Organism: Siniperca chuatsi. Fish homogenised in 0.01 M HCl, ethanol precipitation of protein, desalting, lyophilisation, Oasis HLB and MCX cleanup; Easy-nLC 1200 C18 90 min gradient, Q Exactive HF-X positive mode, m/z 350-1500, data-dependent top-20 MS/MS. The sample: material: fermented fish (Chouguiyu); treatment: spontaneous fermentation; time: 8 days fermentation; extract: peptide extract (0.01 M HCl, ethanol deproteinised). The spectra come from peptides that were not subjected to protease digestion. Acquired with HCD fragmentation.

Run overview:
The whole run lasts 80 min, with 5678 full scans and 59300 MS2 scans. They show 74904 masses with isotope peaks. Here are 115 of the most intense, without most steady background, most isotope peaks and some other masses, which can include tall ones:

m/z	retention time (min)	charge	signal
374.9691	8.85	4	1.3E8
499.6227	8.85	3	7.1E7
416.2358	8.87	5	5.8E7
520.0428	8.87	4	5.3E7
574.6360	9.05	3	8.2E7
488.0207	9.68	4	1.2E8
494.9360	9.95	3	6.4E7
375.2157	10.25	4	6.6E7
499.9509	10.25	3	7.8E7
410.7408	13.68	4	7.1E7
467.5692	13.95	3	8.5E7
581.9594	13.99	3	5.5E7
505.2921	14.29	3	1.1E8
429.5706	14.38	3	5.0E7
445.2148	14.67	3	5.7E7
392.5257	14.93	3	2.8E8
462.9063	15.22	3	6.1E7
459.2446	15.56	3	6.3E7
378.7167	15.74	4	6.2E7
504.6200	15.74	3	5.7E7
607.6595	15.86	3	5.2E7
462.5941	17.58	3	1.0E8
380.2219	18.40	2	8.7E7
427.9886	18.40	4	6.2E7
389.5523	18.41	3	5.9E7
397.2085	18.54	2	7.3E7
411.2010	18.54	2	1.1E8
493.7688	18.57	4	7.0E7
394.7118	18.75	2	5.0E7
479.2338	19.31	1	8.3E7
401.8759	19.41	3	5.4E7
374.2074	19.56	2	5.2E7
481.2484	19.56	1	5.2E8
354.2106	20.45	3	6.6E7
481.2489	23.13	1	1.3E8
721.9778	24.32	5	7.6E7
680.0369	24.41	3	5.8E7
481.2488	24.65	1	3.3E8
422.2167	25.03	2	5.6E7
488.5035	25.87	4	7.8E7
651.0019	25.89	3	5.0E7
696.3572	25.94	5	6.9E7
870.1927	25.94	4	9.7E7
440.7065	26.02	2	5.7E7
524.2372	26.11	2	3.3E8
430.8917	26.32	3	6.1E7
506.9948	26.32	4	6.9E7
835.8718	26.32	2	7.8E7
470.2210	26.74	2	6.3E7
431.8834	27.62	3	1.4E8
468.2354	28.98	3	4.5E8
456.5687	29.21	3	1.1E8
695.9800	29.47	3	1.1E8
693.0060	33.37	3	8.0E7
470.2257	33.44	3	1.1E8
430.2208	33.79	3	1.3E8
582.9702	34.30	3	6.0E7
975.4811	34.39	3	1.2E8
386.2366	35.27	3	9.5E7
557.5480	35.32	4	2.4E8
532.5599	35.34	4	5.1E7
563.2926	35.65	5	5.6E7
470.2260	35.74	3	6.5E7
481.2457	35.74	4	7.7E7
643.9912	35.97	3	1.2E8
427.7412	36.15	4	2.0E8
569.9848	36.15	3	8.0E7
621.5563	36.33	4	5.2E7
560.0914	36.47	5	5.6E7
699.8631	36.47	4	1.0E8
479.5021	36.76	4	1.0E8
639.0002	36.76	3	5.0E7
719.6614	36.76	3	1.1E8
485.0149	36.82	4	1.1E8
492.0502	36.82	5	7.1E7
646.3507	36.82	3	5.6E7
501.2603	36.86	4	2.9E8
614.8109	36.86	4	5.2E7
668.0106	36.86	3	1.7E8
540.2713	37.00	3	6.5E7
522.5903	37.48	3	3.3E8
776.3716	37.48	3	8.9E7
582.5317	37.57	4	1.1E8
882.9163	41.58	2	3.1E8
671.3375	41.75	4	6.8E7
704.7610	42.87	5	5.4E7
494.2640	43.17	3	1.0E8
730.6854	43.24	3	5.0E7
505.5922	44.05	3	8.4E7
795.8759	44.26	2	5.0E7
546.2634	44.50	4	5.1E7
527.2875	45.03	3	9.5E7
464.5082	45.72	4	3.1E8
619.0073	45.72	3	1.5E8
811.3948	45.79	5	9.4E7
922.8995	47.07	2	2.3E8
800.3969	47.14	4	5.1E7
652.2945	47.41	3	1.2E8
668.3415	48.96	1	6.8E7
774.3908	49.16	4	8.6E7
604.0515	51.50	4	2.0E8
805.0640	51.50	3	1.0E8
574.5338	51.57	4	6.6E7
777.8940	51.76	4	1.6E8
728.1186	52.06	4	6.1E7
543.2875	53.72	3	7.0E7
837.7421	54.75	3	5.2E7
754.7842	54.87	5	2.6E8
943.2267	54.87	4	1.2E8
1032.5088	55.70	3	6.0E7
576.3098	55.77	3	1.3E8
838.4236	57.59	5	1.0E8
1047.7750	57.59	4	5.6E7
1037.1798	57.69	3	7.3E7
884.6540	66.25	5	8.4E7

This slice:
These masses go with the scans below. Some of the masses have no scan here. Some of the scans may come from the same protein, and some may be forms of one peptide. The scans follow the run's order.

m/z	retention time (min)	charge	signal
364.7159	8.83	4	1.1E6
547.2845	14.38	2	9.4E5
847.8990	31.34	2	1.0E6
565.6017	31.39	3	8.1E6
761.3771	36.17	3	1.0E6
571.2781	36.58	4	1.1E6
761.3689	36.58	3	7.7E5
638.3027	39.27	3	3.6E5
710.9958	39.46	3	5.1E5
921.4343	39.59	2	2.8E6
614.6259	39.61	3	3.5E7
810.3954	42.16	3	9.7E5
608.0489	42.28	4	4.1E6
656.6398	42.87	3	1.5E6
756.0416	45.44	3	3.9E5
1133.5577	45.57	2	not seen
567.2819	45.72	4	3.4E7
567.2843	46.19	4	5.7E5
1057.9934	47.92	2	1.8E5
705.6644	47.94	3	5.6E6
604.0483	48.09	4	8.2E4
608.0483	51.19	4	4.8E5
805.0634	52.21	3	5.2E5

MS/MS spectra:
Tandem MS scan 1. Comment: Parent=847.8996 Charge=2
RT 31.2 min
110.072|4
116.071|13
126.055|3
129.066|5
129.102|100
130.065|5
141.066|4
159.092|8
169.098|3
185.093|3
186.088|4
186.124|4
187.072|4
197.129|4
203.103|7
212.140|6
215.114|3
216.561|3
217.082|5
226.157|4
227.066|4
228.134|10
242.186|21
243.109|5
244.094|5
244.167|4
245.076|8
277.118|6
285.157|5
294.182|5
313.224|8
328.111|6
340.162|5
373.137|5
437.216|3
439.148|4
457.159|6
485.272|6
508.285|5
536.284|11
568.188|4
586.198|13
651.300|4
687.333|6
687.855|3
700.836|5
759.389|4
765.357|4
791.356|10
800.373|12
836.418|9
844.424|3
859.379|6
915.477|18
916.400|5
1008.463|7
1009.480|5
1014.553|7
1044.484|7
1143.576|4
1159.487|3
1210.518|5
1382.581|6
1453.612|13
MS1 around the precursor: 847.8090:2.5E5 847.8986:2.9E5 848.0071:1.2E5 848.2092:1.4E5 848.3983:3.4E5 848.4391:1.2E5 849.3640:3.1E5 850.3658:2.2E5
ID: LKAGDSDGDGKIGADEF
Conf.: very strong, 99%
Protein: Parvalbumin (D2KQG1, Siniperca chuatsi)
Fragment assignments:
242.186 → b2+
244.094 → AGD internal
277.118 → y2-H2O+
313.224 → b3+
373.137 → GADE internal
485.272 → b5+
651.300 → y6+
687.333 → b7+
700.836 → b15++
765.357 → b16++
791.356 → y16++
836.418 → y8+
859.379 → b9+
916.400 → b10+
1008.463 → y10+
1210.518 → y12+
1382.581 → y14+
1453.612 → y15+

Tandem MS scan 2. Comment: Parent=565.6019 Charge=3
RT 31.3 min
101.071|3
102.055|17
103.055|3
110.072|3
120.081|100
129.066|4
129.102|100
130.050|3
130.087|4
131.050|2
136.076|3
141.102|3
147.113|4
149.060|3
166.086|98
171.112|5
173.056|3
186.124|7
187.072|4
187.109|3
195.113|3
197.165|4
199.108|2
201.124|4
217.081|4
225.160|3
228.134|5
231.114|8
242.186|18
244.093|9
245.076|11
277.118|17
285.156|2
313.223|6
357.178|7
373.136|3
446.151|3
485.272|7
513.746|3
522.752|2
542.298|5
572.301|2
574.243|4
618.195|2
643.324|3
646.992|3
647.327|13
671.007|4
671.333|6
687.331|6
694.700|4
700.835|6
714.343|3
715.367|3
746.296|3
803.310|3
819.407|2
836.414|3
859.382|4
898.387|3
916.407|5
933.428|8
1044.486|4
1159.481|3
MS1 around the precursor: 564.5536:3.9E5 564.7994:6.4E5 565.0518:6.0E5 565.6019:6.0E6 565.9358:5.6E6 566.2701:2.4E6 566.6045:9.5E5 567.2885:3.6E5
The same neutral mass as scan 1, in a different charge state and at about the same time. Shared peaks include scan 1's b2+, b3+, b5+, b7+, b9+, b10+, b15++ and y8+.
ID: LKAGDSDGDGKIGADEF
Conf.: very strong, 98%
Protein: Parvalbumin (D2KQG1, Siniperca chuatsi)
Fragment assignments:
101.071 → AG-CO internal
102.055 → immonium E
120.081 → immonium F
129.066 → AG internal
166.086 → y1+
171.112 → IG internal
173.056 → GD internal
186.124 → GK internal
187.072 → AD internal
217.081 → DE-CO internal
225.160 → b2-NH3+
242.186 → b2+
244.093 → AGD internal
245.076 → DE internal
277.118 → y2-H2O+
313.223 → b3+
357.178 → IGAD internal
373.136 → GADE internal
485.272 → b5+
513.746 → b11-H2O++
522.752 → b11++
572.301 → b6+
643.324 → b14++
687.331 → b7+
700.835 → b15++
836.414 → y8+
859.382 → b9+
898.387 → b10-H2O+
916.407 → b10+
933.428 → y9-H2O+
1044.486 → b11+

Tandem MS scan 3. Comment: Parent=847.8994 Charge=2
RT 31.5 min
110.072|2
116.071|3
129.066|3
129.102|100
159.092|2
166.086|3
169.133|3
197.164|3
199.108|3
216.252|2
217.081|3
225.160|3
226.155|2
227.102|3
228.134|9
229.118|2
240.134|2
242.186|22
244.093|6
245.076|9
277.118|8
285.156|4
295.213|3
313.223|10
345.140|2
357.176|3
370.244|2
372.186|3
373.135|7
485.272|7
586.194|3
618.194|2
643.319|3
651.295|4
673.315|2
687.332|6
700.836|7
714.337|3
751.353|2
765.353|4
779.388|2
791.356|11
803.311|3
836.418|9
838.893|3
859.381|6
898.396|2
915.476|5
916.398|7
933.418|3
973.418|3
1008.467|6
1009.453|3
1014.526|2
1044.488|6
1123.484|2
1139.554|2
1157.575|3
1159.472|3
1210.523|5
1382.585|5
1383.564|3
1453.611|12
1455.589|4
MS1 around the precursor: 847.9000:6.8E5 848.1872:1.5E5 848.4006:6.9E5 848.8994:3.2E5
Same neutral mass as scan 2, in a different charge state and at about the same time. The peaks in common include that scan's b7+, b9+, b10+, b11+, b14++, b15++, y1+ and y8+.
ID: LKAGDSDGDGKIGADEF
Conf.: very strong, 99%
Protein: Parvalbumin (D2KQG1, Siniperca chuatsi)
Fragment assignments:
129.066 → AG internal
166.086 → y1+
217.081 → DE-CO internal
225.160 → b2-NH3+
242.186 → b2+
244.093 → AGD internal
245.076 → DE internal
277.118 → y2-H2O+
295.213 → b3-H2O+
313.223 → b3+
357.176 → IGAD internal
370.244 → b4+
372.186 → KAGD internal
373.135 → GADE internal
485.272 → b5+
643.319 → b14++
651.295 → y6+
687.332 → b7+
700.836 → b15++
765.353 → b16++
779.388 → y7+
791.356 → y16++
836.418 → y8+
838.893 → p-H2O++
859.381 → b9+
898.396 → b10-H2O+
916.398 → b10+
933.418 → y9-H2O+
1008.467 → y10+
1044.488 → b11+
1123.484 → y11+
1139.554 → b12-H2O+
1157.575 → b12+
1210.523 → y12+
1382.585 → y14+
1453.611 → y15+

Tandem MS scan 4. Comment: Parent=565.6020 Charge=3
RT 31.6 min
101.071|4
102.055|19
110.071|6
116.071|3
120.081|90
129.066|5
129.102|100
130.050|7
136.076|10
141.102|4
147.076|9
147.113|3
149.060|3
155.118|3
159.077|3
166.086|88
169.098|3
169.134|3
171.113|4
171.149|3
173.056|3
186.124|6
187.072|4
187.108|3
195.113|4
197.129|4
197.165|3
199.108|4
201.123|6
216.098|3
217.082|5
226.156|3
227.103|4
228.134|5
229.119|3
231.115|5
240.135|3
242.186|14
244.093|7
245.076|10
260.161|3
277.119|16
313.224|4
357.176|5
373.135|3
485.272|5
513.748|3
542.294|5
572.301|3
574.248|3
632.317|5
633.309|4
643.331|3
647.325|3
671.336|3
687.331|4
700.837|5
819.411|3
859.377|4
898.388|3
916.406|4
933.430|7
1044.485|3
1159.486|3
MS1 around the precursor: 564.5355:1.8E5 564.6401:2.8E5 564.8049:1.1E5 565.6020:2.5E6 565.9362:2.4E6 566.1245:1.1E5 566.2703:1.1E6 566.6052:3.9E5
Same neutral mass as scan 3, in a different charge state and at about the same time. Shared peaks include that scan's b5+, b7+, b9+, b10+, b11+, b14++, b15++ and y1+.
ID: LKAGDSDGDGKIGADEF
Conf.: very strong, 99%
Protein: Parvalbumin (D2KQG1, Siniperca chuatsi)
Fragment assignments:
101.071 → AG-CO internal
102.055 → immonium E
120.081 → immonium F
129.066 → AG internal
159.077 → AD-CO internal
166.086 → y1+
171.113 → IG internal
173.056 → GD internal
186.124 → GK internal
187.072 → AD internal
217.082 → DE-CO internal
242.186 → b2+
244.093 → AGD internal
245.076 → DE internal
277.119 → y2-H2O+
313.224 → b3+
357.176 → IGAD internal
373.135 → GADE internal
485.272 → b5+
513.748 → b11-H2O++
572.301 → b6+
643.331 → b14++
687.331 → b7+
700.837 → b15++
859.377 → b9+
898.388 → b10-H2O+
916.406 → b10+
933.430 → y9-H2O+
1044.485 → b11+

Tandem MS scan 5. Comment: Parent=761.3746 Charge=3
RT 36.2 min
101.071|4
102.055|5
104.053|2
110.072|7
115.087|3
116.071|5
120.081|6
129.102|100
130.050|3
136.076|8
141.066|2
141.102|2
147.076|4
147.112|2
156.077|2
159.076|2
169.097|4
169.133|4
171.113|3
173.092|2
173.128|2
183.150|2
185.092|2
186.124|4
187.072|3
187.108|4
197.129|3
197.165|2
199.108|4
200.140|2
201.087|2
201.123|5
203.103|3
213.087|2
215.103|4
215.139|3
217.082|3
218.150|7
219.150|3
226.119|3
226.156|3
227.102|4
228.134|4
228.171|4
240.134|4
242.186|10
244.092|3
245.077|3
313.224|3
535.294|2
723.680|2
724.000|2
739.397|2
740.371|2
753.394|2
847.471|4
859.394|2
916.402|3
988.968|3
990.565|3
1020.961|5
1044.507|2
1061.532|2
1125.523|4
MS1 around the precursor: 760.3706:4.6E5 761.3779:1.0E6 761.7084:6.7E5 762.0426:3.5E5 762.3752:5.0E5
Compared with scan 1, the neutral mass is about 587.32 Da heavier. Shared peaks include scan 1's b2+, b3+ and b10+.
ID: LKAGDSDGDGKIGADEFAAM[Oxidation]VKA
Conf.: strong, 90%
Protein: Parvalbumin (D2KQG1, Siniperca chuatsi)
Fragment assignments:
102.055 → immonium E
104.053 → immonium M
120.081 → immonium F
200.140 → y2-H2O+
201.123 → y2-NH3+
218.150 → y2+
242.186 → b2+
313.224 → b3+
535.294 → y5+
723.680 → y22+++
753.394 → y7+
916.402 → b10+
988.968 → y21-CH4SO++
1020.961 → y21++
1044.507 → b11+
1061.532 → y11-CH4SO+
1125.523 → y11+

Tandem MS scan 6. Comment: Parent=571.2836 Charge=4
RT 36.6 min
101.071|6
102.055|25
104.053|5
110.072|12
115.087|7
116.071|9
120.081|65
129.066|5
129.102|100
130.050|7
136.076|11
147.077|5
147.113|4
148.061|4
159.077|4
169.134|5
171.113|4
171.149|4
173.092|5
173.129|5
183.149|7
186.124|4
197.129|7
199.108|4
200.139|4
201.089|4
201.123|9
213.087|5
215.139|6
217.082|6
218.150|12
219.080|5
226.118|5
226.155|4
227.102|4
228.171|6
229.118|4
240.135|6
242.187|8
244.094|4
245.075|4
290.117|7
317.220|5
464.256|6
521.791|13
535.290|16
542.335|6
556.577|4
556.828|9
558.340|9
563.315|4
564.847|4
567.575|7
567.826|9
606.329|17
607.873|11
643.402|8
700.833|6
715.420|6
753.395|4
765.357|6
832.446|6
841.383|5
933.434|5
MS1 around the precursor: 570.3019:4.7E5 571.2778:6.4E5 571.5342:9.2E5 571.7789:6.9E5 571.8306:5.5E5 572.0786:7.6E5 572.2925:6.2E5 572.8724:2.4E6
Same neutral mass as scan 5, at another charge and at about the same time. The peaks in common include scan 5's b2+, y2+, y5+ and y7+.
ID: LKAGDSDGDGKIGADEFAAM[Oxidation]VKA
Conf.: strong, 90%
Protein: Parvalbumin (D2KQG1, Siniperca chuatsi)
Fragment assignments:
102.055 → immonium E
104.053 → immonium M
120.081 → immonium F
200.139 → y2-H2O+
201.123 → y2-NH3+
218.150 → y2+
242.187 → b2+
244.094 → AGD internal
290.117 → AAM[Oxidation] internal
317.220 → y3+
464.256 → y4+
535.290 → y5+
606.329 → y6+
700.833 → b15++
753.395 → y7+
765.357 → b16++

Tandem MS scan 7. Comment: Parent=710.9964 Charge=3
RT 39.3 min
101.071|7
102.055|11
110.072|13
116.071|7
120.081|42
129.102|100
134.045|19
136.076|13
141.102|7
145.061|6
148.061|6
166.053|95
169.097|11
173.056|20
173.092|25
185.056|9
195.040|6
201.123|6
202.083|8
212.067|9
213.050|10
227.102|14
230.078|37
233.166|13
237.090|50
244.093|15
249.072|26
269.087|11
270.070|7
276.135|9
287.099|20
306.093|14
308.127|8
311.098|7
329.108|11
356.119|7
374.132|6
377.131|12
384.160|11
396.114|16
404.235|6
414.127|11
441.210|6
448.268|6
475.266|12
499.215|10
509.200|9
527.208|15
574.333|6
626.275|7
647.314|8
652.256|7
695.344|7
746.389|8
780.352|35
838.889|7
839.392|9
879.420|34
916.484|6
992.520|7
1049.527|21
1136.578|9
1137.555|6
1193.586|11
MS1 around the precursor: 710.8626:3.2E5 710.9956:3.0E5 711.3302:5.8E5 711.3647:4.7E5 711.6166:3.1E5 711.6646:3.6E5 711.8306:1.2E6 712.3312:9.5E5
ID: FLKAGDSDGDGKIGADEFAAM[Oxidation]
Conf.: weak, 60%
Other candidates: none of these (weak, 40%)
Protein: Parvalbumin (D2KQG1, Siniperca chuatsi), if the peptide is right
Fragment assignments:
102.055 → immonium E
120.081 → immonium F
166.053 → y1+
173.092 → y2-CH4SO+
233.166 → a2+
237.090 → y2+
244.093 → AGD internal
308.127 → y3+
838.889 → b17++
839.392 → b17++ M+1
Likely interfering peptide: DNGSGLVKAGFAGDD, charge 2, m/z 711.83; its peaks: y1+ 134.045, b2+ 230.078, y2+ 249.072, b3+ 287.099, y3+ 306.093, b4+ 374.132, y4+ 377.131, y7+ 652.256, y8+ 780.352, y9+ 879.420, y11+ 1049.527, y13+ 1193.586

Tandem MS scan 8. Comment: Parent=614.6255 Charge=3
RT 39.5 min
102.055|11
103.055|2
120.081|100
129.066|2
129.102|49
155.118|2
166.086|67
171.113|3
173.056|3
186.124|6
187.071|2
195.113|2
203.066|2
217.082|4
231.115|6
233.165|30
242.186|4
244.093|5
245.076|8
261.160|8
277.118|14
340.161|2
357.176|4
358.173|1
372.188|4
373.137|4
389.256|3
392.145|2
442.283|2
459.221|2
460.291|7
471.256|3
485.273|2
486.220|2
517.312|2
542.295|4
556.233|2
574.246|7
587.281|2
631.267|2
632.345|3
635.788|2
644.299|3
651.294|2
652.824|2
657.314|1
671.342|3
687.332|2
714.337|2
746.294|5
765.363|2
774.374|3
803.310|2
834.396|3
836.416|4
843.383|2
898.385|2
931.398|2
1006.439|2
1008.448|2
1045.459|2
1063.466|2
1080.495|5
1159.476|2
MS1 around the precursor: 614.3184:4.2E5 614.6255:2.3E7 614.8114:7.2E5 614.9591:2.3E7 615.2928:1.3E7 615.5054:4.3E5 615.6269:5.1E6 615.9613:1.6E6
Compared with scan 1, the neutral mass is about 147.07 Da heavier. Shared peaks include that scan's y6+, y8+ and y10+. Moved by the same mass: scan 1's b2+ to 389.256 (b3+ here), b3+ to 460.291 (b4+ here), b5+ to 632.345 (b6+ here), b7+ to 834.396 (b8+ here), b9+ to 1006.439 (b10+ here).
ID: FLKAGDSDGDGKIGADEF
Conf.: very strong, 99%
Protein: Parvalbumin (D2KQG1, Siniperca chuatsi)
Fragment assignments:
102.055 → immonium E
120.081 → immonium F
129.066 → AG internal
166.086 → y1+
171.113 → IG internal
173.056 → GD internal
186.124 → b3-H2O++
187.071 → AD internal
203.066 → DS internal
217.082 → DE-CO internal
233.165 → a2+
242.186 → LK internal
244.093 → AGD internal
245.076 → DE internal
261.160 → b2+
277.118 → y2-H2O+
357.176 → IGAD internal
358.173 → GDGK internal
372.188 → KAGD internal
373.137 → GADE internal
389.256 → b3+
392.145 → y3-H2O+
442.283 → b4-H2O+
460.291 → b4+
517.312 → b5+
587.281 → b12-H2O++
632.345 → b6+
651.294 → y6+
652.824 → b13++
765.363 → b16-H2O++
774.374 → b16++
834.396 → b8+
836.416 → y8+
1006.439 → b10+
1008.448 → y10+
1045.459 → b11-H2O+
1063.466 → b11+

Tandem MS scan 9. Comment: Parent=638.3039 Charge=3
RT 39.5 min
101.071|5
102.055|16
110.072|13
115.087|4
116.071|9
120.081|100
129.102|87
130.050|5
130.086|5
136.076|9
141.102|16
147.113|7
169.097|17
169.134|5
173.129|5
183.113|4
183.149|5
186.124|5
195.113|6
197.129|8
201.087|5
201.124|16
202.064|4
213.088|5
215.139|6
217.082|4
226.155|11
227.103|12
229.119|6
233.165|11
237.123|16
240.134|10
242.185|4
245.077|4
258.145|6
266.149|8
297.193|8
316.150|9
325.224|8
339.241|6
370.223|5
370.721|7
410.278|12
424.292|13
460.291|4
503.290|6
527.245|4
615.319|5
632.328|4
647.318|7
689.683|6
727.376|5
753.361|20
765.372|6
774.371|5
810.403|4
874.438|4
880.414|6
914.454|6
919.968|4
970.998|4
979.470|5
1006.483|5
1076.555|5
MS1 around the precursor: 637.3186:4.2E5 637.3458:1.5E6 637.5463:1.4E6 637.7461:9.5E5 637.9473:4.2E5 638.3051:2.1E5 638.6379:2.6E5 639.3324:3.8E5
Relative to scan 8, the neutral mass is about 71.04 Da heavier. Shared peaks include scan 8's b4+ and b16++. Moved by the same mass: that scan's y1+ to 237.123 (y2+ here).
ID: FLKAGDSDGDGKIGADEFA
Conf.: weak, 60%
Other candidates: none of these (weak, 40%)
Protein: Parvalbumin (D2KQG1, Siniperca chuatsi), if the peptide is right
Fragment assignments:
102.055 → immonium E
120.081 → immonium F
186.124 → b3-H2O++
233.165 → a2+
237.123 → y2+
460.291 → b4+
615.319 → b6-NH3+
632.328 → b6+
765.372 → b16-H2O++
774.371 → b16++

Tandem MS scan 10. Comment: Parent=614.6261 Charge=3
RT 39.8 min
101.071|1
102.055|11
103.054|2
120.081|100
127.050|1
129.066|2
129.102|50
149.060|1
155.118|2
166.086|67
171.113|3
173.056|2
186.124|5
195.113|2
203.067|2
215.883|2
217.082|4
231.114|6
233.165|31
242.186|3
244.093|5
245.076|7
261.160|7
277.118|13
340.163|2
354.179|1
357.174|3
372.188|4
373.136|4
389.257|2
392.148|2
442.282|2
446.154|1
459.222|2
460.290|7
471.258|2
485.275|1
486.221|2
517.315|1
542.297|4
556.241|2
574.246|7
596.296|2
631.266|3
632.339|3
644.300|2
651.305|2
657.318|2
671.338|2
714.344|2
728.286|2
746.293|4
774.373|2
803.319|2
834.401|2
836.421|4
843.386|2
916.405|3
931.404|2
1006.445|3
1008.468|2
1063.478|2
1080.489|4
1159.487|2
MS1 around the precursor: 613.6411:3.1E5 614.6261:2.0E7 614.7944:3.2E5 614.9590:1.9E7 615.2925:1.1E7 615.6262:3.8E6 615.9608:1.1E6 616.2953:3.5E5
Same precursor as scan 8 and at about the same time. Shared peaks include that scan's b8+, b10+, b11+, b16++, y1+, y6+, y8+ and y10+.
ID: FLKAGDSDGDGKIGADEF
Conf.: very strong, 99%
Protein: Parvalbumin (D2KQG1, Siniperca chuatsi)
Fragment assignments:
101.071 → AG-CO internal
102.055 → immonium E
120.081 → immonium F
129.066 → AG internal
166.086 → y1+
171.113 → IG internal
173.056 → GD internal
186.124 → b3-H2O++
203.067 → DS internal
217.082 → DE-CO internal
233.165 → a2+
242.186 → LK internal
244.093 → AGD internal
245.076 → DE internal
261.160 → b2+
277.118 → y2-H2O+
372.188 → KAGD internal
373.136 → GADE internal
389.257 → b3+
392.148 → y3-H2O+
442.282 → b4-H2O+
460.290 → b4+
517.315 → b5+
596.296 → b12++
632.339 → b6+
651.305 → y6+
774.373 → b16++
834.401 → b8+
836.421 → y8+
1006.445 → b10+
1008.468 → y10+
1063.478 → b11+

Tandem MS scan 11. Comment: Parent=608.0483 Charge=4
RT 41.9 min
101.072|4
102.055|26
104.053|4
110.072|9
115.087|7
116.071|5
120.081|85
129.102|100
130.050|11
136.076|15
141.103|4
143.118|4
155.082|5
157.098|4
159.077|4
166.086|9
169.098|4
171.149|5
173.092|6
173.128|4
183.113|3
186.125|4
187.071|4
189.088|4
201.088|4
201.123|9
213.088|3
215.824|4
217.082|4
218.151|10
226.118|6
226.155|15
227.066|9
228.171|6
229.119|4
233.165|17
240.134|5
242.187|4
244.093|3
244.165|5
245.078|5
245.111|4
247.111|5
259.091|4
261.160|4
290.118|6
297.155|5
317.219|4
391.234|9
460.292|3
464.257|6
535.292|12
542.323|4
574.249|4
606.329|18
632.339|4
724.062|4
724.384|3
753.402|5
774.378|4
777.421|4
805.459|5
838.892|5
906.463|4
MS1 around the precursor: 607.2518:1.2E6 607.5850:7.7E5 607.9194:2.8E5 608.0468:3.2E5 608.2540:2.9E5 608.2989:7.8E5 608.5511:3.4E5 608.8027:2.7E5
Compared with scan 6, the neutral mass is about 147.06 Da heavier. The peaks in common include scan 6's y2+, y3+, y4+, y5+, y6+ and y7+. Moved by the same mass, divided by the ion's charge: that scan's b15++ to 774.378 (b16++ here), b16++ to 838.892 (b17++ here).
ID: FLKAGDSDGDGKIGADEFAAM[Oxidation]VKA
Conf.: strong, 90%
Protein: Parvalbumin (D2KQG1, Siniperca chuatsi)
Fragment assignments:
102.055 → immonium E
104.053 → immonium M
120.081 → immonium F
186.125 → b3-H2O++
201.123 → y2-NH3+
218.151 → y2+
233.165 → a2+
244.093 → AGD internal
261.160 → b2+
290.118 → AAM[Oxidation] internal
317.219 → y3+
460.292 → b4+
464.257 → y4+
535.292 → y5+
606.329 → y6+
632.339 → b6+
753.402 → y7+
774.378 → b16++
838.892 → b17++

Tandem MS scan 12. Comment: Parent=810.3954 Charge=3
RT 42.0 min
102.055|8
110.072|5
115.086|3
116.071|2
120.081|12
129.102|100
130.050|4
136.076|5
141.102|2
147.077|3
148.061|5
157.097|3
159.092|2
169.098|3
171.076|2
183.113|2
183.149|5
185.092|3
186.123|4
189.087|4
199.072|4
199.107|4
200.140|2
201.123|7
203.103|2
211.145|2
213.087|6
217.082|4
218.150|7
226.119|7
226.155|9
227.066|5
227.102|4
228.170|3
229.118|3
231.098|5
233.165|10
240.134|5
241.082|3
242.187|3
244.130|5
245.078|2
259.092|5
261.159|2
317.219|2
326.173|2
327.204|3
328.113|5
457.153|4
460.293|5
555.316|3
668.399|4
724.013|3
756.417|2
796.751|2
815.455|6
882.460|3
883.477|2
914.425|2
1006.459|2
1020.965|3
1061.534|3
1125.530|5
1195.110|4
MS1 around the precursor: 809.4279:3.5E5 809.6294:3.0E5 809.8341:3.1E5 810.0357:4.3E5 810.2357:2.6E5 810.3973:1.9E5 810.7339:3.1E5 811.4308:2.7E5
The same neutral mass as scan 11, at another charge and at about the same time. Recurring here: that scan's b2+, b4+, y2+ and y3+.
ID: FLKAGDSDGDGKIGADEFAAM[Oxidation]VKA
Conf.: strong, 90%
Protein: Parvalbumin (D2KQG1, Siniperca chuatsi)
Fragment assignments:
102.055 → immonium E
120.081 → immonium F
186.123 → b3-H2O++
200.140 → y2-H2O+
201.123 → y2-NH3+
218.150 → y2+
233.165 → a2+
261.159 → b2+
317.219 → y3+
460.293 → b4+
1020.965 → y21++
1061.534 → y11-CH4SO+
1125.530 → y11+

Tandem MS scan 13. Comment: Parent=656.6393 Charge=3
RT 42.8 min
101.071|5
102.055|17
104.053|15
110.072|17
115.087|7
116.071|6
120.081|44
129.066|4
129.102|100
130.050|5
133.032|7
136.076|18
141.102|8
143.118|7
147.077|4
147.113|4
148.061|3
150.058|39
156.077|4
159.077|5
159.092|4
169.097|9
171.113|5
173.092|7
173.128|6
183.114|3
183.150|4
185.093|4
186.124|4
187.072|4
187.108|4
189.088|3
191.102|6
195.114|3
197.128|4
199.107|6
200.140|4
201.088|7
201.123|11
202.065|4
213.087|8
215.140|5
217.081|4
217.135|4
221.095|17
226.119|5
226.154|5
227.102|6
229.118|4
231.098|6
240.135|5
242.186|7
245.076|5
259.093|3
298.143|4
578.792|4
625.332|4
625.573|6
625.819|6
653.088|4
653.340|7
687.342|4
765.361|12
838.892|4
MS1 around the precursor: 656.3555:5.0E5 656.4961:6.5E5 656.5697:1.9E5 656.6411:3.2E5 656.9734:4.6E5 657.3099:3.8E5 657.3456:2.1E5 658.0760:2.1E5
ID: LKAGDSDGDGKIGADEFAAM
Conf.: strong, 90%
Protein: Parvalbumin (D2KQG1, Siniperca chuatsi)
Fragment assignments:
102.055 → immonium E
104.053 → immonium M
120.081 → immonium F
150.058 → y1+
221.095 → y2+
242.186 → b2+
765.361 → b16++
838.892 → b17++

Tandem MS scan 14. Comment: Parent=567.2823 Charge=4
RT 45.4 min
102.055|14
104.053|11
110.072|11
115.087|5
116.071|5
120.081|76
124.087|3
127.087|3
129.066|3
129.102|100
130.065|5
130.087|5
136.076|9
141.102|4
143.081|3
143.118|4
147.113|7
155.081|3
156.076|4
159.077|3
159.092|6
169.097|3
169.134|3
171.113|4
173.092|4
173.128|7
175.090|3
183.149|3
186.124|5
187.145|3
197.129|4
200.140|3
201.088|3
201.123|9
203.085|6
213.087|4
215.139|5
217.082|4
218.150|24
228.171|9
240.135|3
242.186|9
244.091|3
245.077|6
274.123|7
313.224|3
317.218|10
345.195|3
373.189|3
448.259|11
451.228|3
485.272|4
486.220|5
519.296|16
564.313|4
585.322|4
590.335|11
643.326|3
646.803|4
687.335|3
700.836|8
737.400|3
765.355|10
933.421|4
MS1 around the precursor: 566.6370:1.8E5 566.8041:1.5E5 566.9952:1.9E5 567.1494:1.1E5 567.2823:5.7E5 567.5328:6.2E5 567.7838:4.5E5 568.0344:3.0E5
Against scan 5, the neutral mass is about 16.00 Da lighter. The peaks in common include scan 5's b2+, b3+ and y2+. Shifted by that mass: scan 5's y5+ to 519.296, y7+ to 737.400.
ID: LKAGDSDGDGKIGADEFAAMVKA
Conf.: very strong, 99%
Protein: Parvalbumin (D2KQG1, Siniperca chuatsi)
Fragment assignments:
102.055 → immonium E
104.053 → immonium M
120.081 → immonium F
200.140 → y2-H2O+
201.123 → y2-NH3+
218.150 → y2+
242.186 → b2+
244.091 → AGD internal
274.123 → AAM internal
313.224 → b3+
317.218 → y3+
373.189 → AAMV internal
448.259 → y4+
485.272 → b5+
519.296 → y5+
590.335 → y6+
643.326 → b14++
687.335 → b7+
700.836 → b15++
737.400 → y7+
765.355 → b16++

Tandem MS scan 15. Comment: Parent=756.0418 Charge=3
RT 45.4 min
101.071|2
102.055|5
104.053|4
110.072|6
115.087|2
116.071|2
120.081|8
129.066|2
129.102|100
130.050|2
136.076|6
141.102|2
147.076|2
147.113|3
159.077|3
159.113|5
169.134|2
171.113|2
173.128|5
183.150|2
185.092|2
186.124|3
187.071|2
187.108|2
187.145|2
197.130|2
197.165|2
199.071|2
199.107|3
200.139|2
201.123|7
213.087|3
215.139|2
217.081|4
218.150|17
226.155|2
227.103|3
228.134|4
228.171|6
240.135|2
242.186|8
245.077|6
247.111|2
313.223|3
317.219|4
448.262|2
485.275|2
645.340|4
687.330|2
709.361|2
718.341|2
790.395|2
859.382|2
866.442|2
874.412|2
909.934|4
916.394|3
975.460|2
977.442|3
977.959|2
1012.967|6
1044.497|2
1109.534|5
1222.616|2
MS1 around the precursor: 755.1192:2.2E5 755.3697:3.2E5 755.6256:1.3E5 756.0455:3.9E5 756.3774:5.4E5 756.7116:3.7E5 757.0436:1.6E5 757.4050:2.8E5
The same neutral mass as scan 14, at another charge and at about the same time. Recurring here: scan 14's b2+, b3+, b5+, b7+, y2+, y3+ and y4+.
ID: LKAGDSDGDGKIGADEFAAMVKA
Conf.: very strong, 99%
Protein: Parvalbumin (D2KQG1, Siniperca chuatsi)
Fragment assignments:
102.055 → immonium E
104.053 → immonium M
120.081 → immonium F
159.113 → y3++
200.139 → y2-H2O+
201.123 → y2-NH3+
218.150 → y2+
242.186 → b2+
313.223 → b3+
317.219 → y3+
448.262 → y4+
485.275 → b5+
687.330 → b7+
718.341 → y22+++
790.395 → y16++
859.382 → b9+
866.442 → y8+
874.412 → b18++
909.934 → b19++
916.394 → b10+
975.460 → b20++
977.442 → y20++
1012.967 → y21++
1044.497 → b11+
1109.534 → y11+
1222.616 → y12+

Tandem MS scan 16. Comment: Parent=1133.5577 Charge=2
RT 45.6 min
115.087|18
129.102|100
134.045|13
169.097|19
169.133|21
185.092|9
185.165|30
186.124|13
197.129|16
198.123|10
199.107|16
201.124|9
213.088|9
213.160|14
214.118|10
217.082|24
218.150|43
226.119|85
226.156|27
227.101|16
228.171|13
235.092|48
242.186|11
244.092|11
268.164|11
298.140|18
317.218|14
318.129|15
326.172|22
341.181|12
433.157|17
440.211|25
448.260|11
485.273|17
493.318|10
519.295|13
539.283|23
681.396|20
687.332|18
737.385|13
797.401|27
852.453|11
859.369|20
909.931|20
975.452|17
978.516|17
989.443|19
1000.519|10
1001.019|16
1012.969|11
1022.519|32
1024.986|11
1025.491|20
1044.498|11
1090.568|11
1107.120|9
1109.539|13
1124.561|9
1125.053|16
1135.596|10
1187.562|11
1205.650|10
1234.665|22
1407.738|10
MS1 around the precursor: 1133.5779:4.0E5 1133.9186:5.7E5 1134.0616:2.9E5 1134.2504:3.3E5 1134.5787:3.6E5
The same neutral mass as scan 14, in a different charge state and at about the same time. Recurring here: that scan's b2+, b5+, b7+, y2+, y3+, y4+ and y5+.
ID: LKAGDSDGDGKIGADEFAAMVKA
Conf.: strong, 90%
Protein: Parvalbumin (D2KQG1, Siniperca chuatsi)
Fragment assignments:
201.124 → y2-NH3+
218.150 → y2+
242.186 → b2+
244.092 → AGD internal
317.218 → y3+
448.260 → y4+
485.273 → b5+
519.295 → y5+
687.332 → b7+
909.931 → b19++
975.452 → b20++
1012.969 → y21++
1024.986 → b21++
1025.491 → b21++ M+1
1044.498 → b11+
1109.539 → y11+
1124.561 → p-H2O++
1125.053 → p-NH3++
1407.738 → y14+

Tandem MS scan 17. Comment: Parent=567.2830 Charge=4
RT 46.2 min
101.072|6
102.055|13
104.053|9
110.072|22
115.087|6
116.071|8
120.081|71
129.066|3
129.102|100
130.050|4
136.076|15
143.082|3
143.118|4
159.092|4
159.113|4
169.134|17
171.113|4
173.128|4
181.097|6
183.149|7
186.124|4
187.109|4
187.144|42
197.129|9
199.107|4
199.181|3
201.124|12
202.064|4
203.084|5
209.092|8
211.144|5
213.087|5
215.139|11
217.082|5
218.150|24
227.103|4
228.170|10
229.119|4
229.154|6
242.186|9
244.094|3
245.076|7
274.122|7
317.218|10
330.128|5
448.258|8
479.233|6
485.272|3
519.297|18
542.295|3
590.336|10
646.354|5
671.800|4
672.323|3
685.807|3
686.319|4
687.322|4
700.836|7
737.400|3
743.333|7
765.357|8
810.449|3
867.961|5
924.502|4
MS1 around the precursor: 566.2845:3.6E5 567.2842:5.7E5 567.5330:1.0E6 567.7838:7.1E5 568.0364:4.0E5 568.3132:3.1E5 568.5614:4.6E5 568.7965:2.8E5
The same neutral mass as scan 15, at another charge. Recurring here: that scan's b2+, b5+, y2+, y3+, y3++ and y4+.
ID: LKAGDSDGDGKIGADEFAAMVKA
Conf.: strong, 90%
Protein: Parvalbumin (D2KQG1, Siniperca chuatsi)
Fragment assignments:
102.055 → immonium E
104.053 → immonium M
120.081 → immonium F
159.113 → y3++
201.124 → y2-NH3+
218.150 → y2+
242.186 → b2+
244.094 → AGD internal
274.122 → AAM internal
317.218 → y3+
448.258 → y4+
485.272 → b5+
519.297 → y5+
590.336 → y6+
700.836 → b15++
737.400 → y7+
765.357 → b16++

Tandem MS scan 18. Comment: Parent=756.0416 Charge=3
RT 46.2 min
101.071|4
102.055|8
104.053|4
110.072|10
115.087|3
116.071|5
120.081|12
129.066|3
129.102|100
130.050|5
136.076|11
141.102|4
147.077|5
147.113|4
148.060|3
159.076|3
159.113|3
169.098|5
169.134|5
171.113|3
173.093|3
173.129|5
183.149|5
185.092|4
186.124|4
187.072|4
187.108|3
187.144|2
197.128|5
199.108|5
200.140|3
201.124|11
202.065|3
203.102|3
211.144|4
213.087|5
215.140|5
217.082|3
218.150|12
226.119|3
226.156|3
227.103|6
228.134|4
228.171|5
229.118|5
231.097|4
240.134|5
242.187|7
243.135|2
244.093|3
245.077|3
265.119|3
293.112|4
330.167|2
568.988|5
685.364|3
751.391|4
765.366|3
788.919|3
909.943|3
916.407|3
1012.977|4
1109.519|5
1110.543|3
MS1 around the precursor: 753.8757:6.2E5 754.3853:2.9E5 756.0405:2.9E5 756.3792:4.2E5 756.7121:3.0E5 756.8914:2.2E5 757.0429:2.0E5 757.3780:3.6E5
Same neutral mass as scan 17, at another charge and at about the same time. The peaks in common include that scan's b2+, b16++, y2+ and y3++.
ID: LKAGDSDGDGKIGADEFAAMVKA
Conf.: strong, 90%
Protein: Parvalbumin (D2KQG1, Siniperca chuatsi)
Fragment assignments:
102.055 → immonium E
104.053 → immonium M
120.081 → immonium F
159.113 → y3++
200.140 → y2-H2O+
201.124 → y2-NH3+
218.150 → y2+
242.187 → b2+
243.135 → b5++
765.366 → b16++
909.943 → b19++
916.407 → b10+
1012.977 → y21++
1109.519 → y11+

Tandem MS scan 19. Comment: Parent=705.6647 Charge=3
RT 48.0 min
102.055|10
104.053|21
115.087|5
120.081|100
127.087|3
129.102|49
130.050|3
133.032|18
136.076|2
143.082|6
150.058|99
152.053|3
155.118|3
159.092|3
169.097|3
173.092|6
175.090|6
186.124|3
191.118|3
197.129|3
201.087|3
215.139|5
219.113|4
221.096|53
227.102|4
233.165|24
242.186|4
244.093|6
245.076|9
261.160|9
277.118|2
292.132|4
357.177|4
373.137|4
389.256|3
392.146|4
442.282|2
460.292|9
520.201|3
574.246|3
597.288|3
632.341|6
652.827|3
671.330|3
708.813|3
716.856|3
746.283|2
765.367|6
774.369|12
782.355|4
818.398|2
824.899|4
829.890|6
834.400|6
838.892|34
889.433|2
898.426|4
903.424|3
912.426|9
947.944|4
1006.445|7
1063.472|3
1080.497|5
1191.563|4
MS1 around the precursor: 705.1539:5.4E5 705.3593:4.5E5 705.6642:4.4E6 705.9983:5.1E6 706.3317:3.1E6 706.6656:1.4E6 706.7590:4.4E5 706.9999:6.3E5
Compared with scan 13, the neutral mass is about 147.08 Da heavier. The peaks in common include scan 13's y1+ and y2+. Moved by the same mass, divided by the ion's charge: scan 13's b2+ to 389.256 (b3+ here), b16++ to 838.892 (b17++ here), b17++ to 912.426 (b18++ here).
ID: FLKAGDSDGDGKIGADEFAAM
Conf.: very strong, 99%
Protein: Parvalbumin (D2KQG1, Siniperca chuatsi)
Fragment assignments:
102.055 → immonium E
104.053 → immonium M
115.087 → AA-CO internal
120.081 → immonium F
143.082 → AA internal
150.058 → y1+
186.124 → b3-H2O++
191.118 → FA-CO internal
219.113 → FA internal
221.096 → y2+
233.165 → a2+
242.186 → LK internal
244.093 → AGD internal
245.076 → DE internal
261.160 → b2+
277.118 → EF internal
292.132 → y3+
357.177 → IGAD internal
373.137 → GADE internal
389.256 → b3+
392.146 → DEF internal
442.282 → b4-H2O+
460.292 → b4+
632.341 → b6+
652.827 → b13++
716.856 → b15++
765.367 → b16-H2O++
774.369 → b16++
829.890 → b17-H2O++
834.400 → b8+
838.892 → b17++
903.424 → b18-H2O++
912.426 → b18++
947.944 → b19++
1006.445 → b10+
1063.472 → b11+
1191.563 → b12+

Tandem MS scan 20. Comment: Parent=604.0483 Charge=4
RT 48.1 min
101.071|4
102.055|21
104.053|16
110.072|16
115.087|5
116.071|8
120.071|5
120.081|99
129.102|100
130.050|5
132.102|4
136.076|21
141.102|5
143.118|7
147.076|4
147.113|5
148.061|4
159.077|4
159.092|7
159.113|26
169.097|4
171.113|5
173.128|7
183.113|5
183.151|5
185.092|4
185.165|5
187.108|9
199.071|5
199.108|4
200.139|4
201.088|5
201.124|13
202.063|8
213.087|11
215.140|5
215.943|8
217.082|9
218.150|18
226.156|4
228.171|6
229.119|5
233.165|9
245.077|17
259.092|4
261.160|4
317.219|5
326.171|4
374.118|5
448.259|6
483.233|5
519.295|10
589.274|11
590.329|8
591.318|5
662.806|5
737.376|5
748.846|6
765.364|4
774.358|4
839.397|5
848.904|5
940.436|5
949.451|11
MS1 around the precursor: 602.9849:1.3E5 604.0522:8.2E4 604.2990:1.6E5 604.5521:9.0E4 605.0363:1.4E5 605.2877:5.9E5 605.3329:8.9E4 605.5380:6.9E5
Compared with scan 11, this peptide measures about 16.00 Da lighter. Shared peaks include that scan's b2+, y2+ and y3+. Moved by the same mass: that scan's y4+ to 448.259, y5+ to 519.295, y6+ to 590.329.
ID: FLKAGDSDGDGKIGADEFAAMVKA
Conf.: strong, 90%
Protein: Parvalbumin (D2KQG1, Siniperca chuatsi)
Fragment assignments:
102.055 → immonium E
104.053 → immonium M
120.081 → immonium F
159.113 → y3++
200.139 → y2-H2O+
201.124 → y2-NH3+
218.150 → y2+
233.165 → a2+
261.160 → b2+
317.219 → y3+
448.259 → y4+
519.295 → y5+
590.329 → y6+
765.364 → b16-H2O++
839.397 → y17-NH3++

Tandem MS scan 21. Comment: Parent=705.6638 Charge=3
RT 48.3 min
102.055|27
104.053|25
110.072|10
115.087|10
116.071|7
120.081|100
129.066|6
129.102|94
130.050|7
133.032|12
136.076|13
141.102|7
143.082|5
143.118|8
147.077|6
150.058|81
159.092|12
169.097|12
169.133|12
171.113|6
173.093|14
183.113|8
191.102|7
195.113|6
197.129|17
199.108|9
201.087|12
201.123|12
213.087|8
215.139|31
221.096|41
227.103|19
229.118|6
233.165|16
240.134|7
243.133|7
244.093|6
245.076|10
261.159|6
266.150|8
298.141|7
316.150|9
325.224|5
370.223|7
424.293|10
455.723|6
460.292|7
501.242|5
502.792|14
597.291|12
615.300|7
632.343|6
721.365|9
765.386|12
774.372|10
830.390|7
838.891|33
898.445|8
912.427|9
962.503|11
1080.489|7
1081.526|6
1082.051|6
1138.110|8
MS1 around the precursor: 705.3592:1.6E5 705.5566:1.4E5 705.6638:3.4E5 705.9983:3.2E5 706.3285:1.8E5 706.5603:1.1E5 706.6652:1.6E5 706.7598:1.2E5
The same precursor as scan 19 and at about the same time. Shared peaks include that scan's b2+, b4+, b6+, b16++, b17++, b18++, y1+ and y2+.
ID: FLKAGDSDGDGKIGADEFAAM
Conf.: strong, 90%
Protein: Parvalbumin (D2KQG1, Siniperca chuatsi)
Fragment assignments:
102.055 → immonium E
104.053 → immonium M
120.081 → immonium F
150.058 → y1+
221.096 → y2+
233.165 → a2+
244.093 → AGD internal
261.159 → b2+
460.292 → b4+
632.343 → b6+
774.372 → b16++
838.891 → b17++
912.427 → b18++

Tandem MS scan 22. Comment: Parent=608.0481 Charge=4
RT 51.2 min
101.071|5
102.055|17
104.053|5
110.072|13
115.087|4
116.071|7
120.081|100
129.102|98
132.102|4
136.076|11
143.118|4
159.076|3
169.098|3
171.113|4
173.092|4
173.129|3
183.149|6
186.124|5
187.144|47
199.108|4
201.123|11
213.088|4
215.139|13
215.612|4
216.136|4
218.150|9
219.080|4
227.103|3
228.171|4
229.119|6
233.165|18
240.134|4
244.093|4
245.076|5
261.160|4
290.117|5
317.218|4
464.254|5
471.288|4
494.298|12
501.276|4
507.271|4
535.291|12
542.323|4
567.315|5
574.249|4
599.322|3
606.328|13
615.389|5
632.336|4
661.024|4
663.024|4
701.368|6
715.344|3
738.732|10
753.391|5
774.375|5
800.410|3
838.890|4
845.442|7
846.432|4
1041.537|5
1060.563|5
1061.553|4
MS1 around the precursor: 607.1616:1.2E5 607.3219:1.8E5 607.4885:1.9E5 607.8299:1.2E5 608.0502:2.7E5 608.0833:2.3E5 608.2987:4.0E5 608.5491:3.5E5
Same precursor as scan 11, but 9 min later. The peaks in common include that scan's b16++, b17++, y2+, y3+, y4+, y5+, y6+ and y7+.
ID: FLKAGDSDGDGKIGADEFAAM[Oxidation]VKA
Conf.: strong, 90%
Protein: Parvalbumin (D2KQG1, Siniperca chuatsi)
Fragment assignments:
102.055 → immonium E
104.053 → immonium M
120.081 → immonium F
186.124 → b3-H2O++
201.123 → y2-NH3+
218.150 → y2+
233.165 → a2+
244.093 → AGD internal
261.160 → b2+
290.117 → AAM[Oxidation] internal
317.218 → y3+
464.254 → y4+
535.291 → y5+
606.328 → y6+
632.336 → b6+
701.368 → b7-H2O+
753.391 → y7+
774.375 → b16++
838.890 → b17++

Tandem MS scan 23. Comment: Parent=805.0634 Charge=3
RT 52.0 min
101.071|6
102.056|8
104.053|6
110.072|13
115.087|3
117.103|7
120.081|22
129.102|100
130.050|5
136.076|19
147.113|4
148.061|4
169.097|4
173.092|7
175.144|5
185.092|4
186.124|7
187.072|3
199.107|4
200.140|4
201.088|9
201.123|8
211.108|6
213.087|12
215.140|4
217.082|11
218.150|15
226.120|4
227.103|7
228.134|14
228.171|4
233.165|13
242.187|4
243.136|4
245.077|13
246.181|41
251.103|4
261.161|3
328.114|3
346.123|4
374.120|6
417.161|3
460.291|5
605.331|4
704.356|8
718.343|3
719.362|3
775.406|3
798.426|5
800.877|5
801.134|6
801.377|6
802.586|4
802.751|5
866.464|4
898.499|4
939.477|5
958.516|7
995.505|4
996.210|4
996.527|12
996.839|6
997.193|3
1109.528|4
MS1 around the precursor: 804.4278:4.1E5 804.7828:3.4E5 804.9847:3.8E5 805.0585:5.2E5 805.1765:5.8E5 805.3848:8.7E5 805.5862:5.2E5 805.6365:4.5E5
Against scan 11, the neutral mass is about 16.00 Da lighter. The peaks in common include that scan's b2+, b4+ and y2+.
ID: FLKAGDSDGDGKIGADEFAAMVKA
Conf.: strong, 90%
Protein: Parvalbumin (D2KQG1, Siniperca chuatsi)
Fragment assignments:
102.056 → immonium E
104.053 → immonium M
120.081 → immonium F
186.124 → b3-H2O++
200.140 → y2-H2O+
201.123 → y2-NH3+
218.150 → y2+
233.165 → a2+
261.161 → b2+
460.291 → b4+
704.356 → y14++
718.343 → y22+++
719.362 → b7+
1109.528 → y11+

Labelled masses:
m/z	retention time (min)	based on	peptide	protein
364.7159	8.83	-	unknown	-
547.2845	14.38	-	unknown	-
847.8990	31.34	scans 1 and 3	LKAGDSDGDGKIGADEF	Parvalbumin (D2KQG1)
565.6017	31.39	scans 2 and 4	LKAGDSDGDGKIGADEF	Parvalbumin (D2KQG1)
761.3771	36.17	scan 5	LKAGDSDGDGKIGADEFAAM[Oxidation]VKA	Parvalbumin (D2KQG1)
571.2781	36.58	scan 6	LKAGDSDGDGKIGADEFAAM[Oxidation]VKA	Parvalbumin (D2KQG1)
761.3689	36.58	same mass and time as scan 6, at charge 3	LKAGDSDGDGKIGADEFAAM[Oxidation]VKA	Parvalbumin (D2KQG1)
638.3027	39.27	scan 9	FLKAGDSDGDGKIGADEFA (uncertain)	Parvalbumin (D2KQG1), if the peptide is right
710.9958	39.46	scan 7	FLKAGDSDGDGKIGADEFAAM[Oxidation] (uncertain)	Parvalbumin (D2KQG1), if the peptide is right
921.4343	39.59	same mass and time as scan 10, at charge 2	FLKAGDSDGDGKIGADEF	Parvalbumin (D2KQG1)
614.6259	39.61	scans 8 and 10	FLKAGDSDGDGKIGADEF	Parvalbumin (D2KQG1)
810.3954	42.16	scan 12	FLKAGDSDGDGKIGADEFAAM[Oxidation]VKA	Parvalbumin (D2KQG1)
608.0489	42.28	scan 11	FLKAGDSDGDGKIGADEFAAM[Oxidation]VKA	Parvalbumin (D2KQG1)
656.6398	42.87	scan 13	LKAGDSDGDGKIGADEFAAM	Parvalbumin (D2KQG1)
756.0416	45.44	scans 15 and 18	LKAGDSDGDGKIGADEFAAMVKA	Parvalbumin (D2KQG1)
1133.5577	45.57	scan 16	LKAGDSDGDGKIGADEFAAMVKA	Parvalbumin (D2KQG1)
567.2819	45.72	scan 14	LKAGDSDGDGKIGADEFAAMVKA	Parvalbumin (D2KQG1)
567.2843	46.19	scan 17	LKAGDSDGDGKIGADEFAAMVKA	Parvalbumin (D2KQG1)
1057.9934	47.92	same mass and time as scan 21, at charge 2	FLKAGDSDGDGKIGADEFAAM	Parvalbumin (D2KQG1)
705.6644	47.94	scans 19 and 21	FLKAGDSDGDGKIGADEFAAM	Parvalbumin (D2KQG1)
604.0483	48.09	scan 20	FLKAGDSDGDGKIGADEFAAMVKA	Parvalbumin (D2KQG1)
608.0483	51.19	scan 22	FLKAGDSDGDGKIGADEFAAM[Oxidation]VKA	Parvalbumin (D2KQG1)
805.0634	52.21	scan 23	FLKAGDSDGDGKIGADEFAAMVKA	Parvalbumin (D2KQG1)

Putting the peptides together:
- Scans 1, 2, 3, 4, 5, 6, 8, 10, 11, 12, 13, 14, 15, 16, 17, 18, 19, 20, 21, 22 and 23: 6 peptides of Parvalbumin (D2KQG1, Siniperca chuatsi). These scans cover residues 86-109 of its 109 residues. Scans 7 and 9 may belong here too.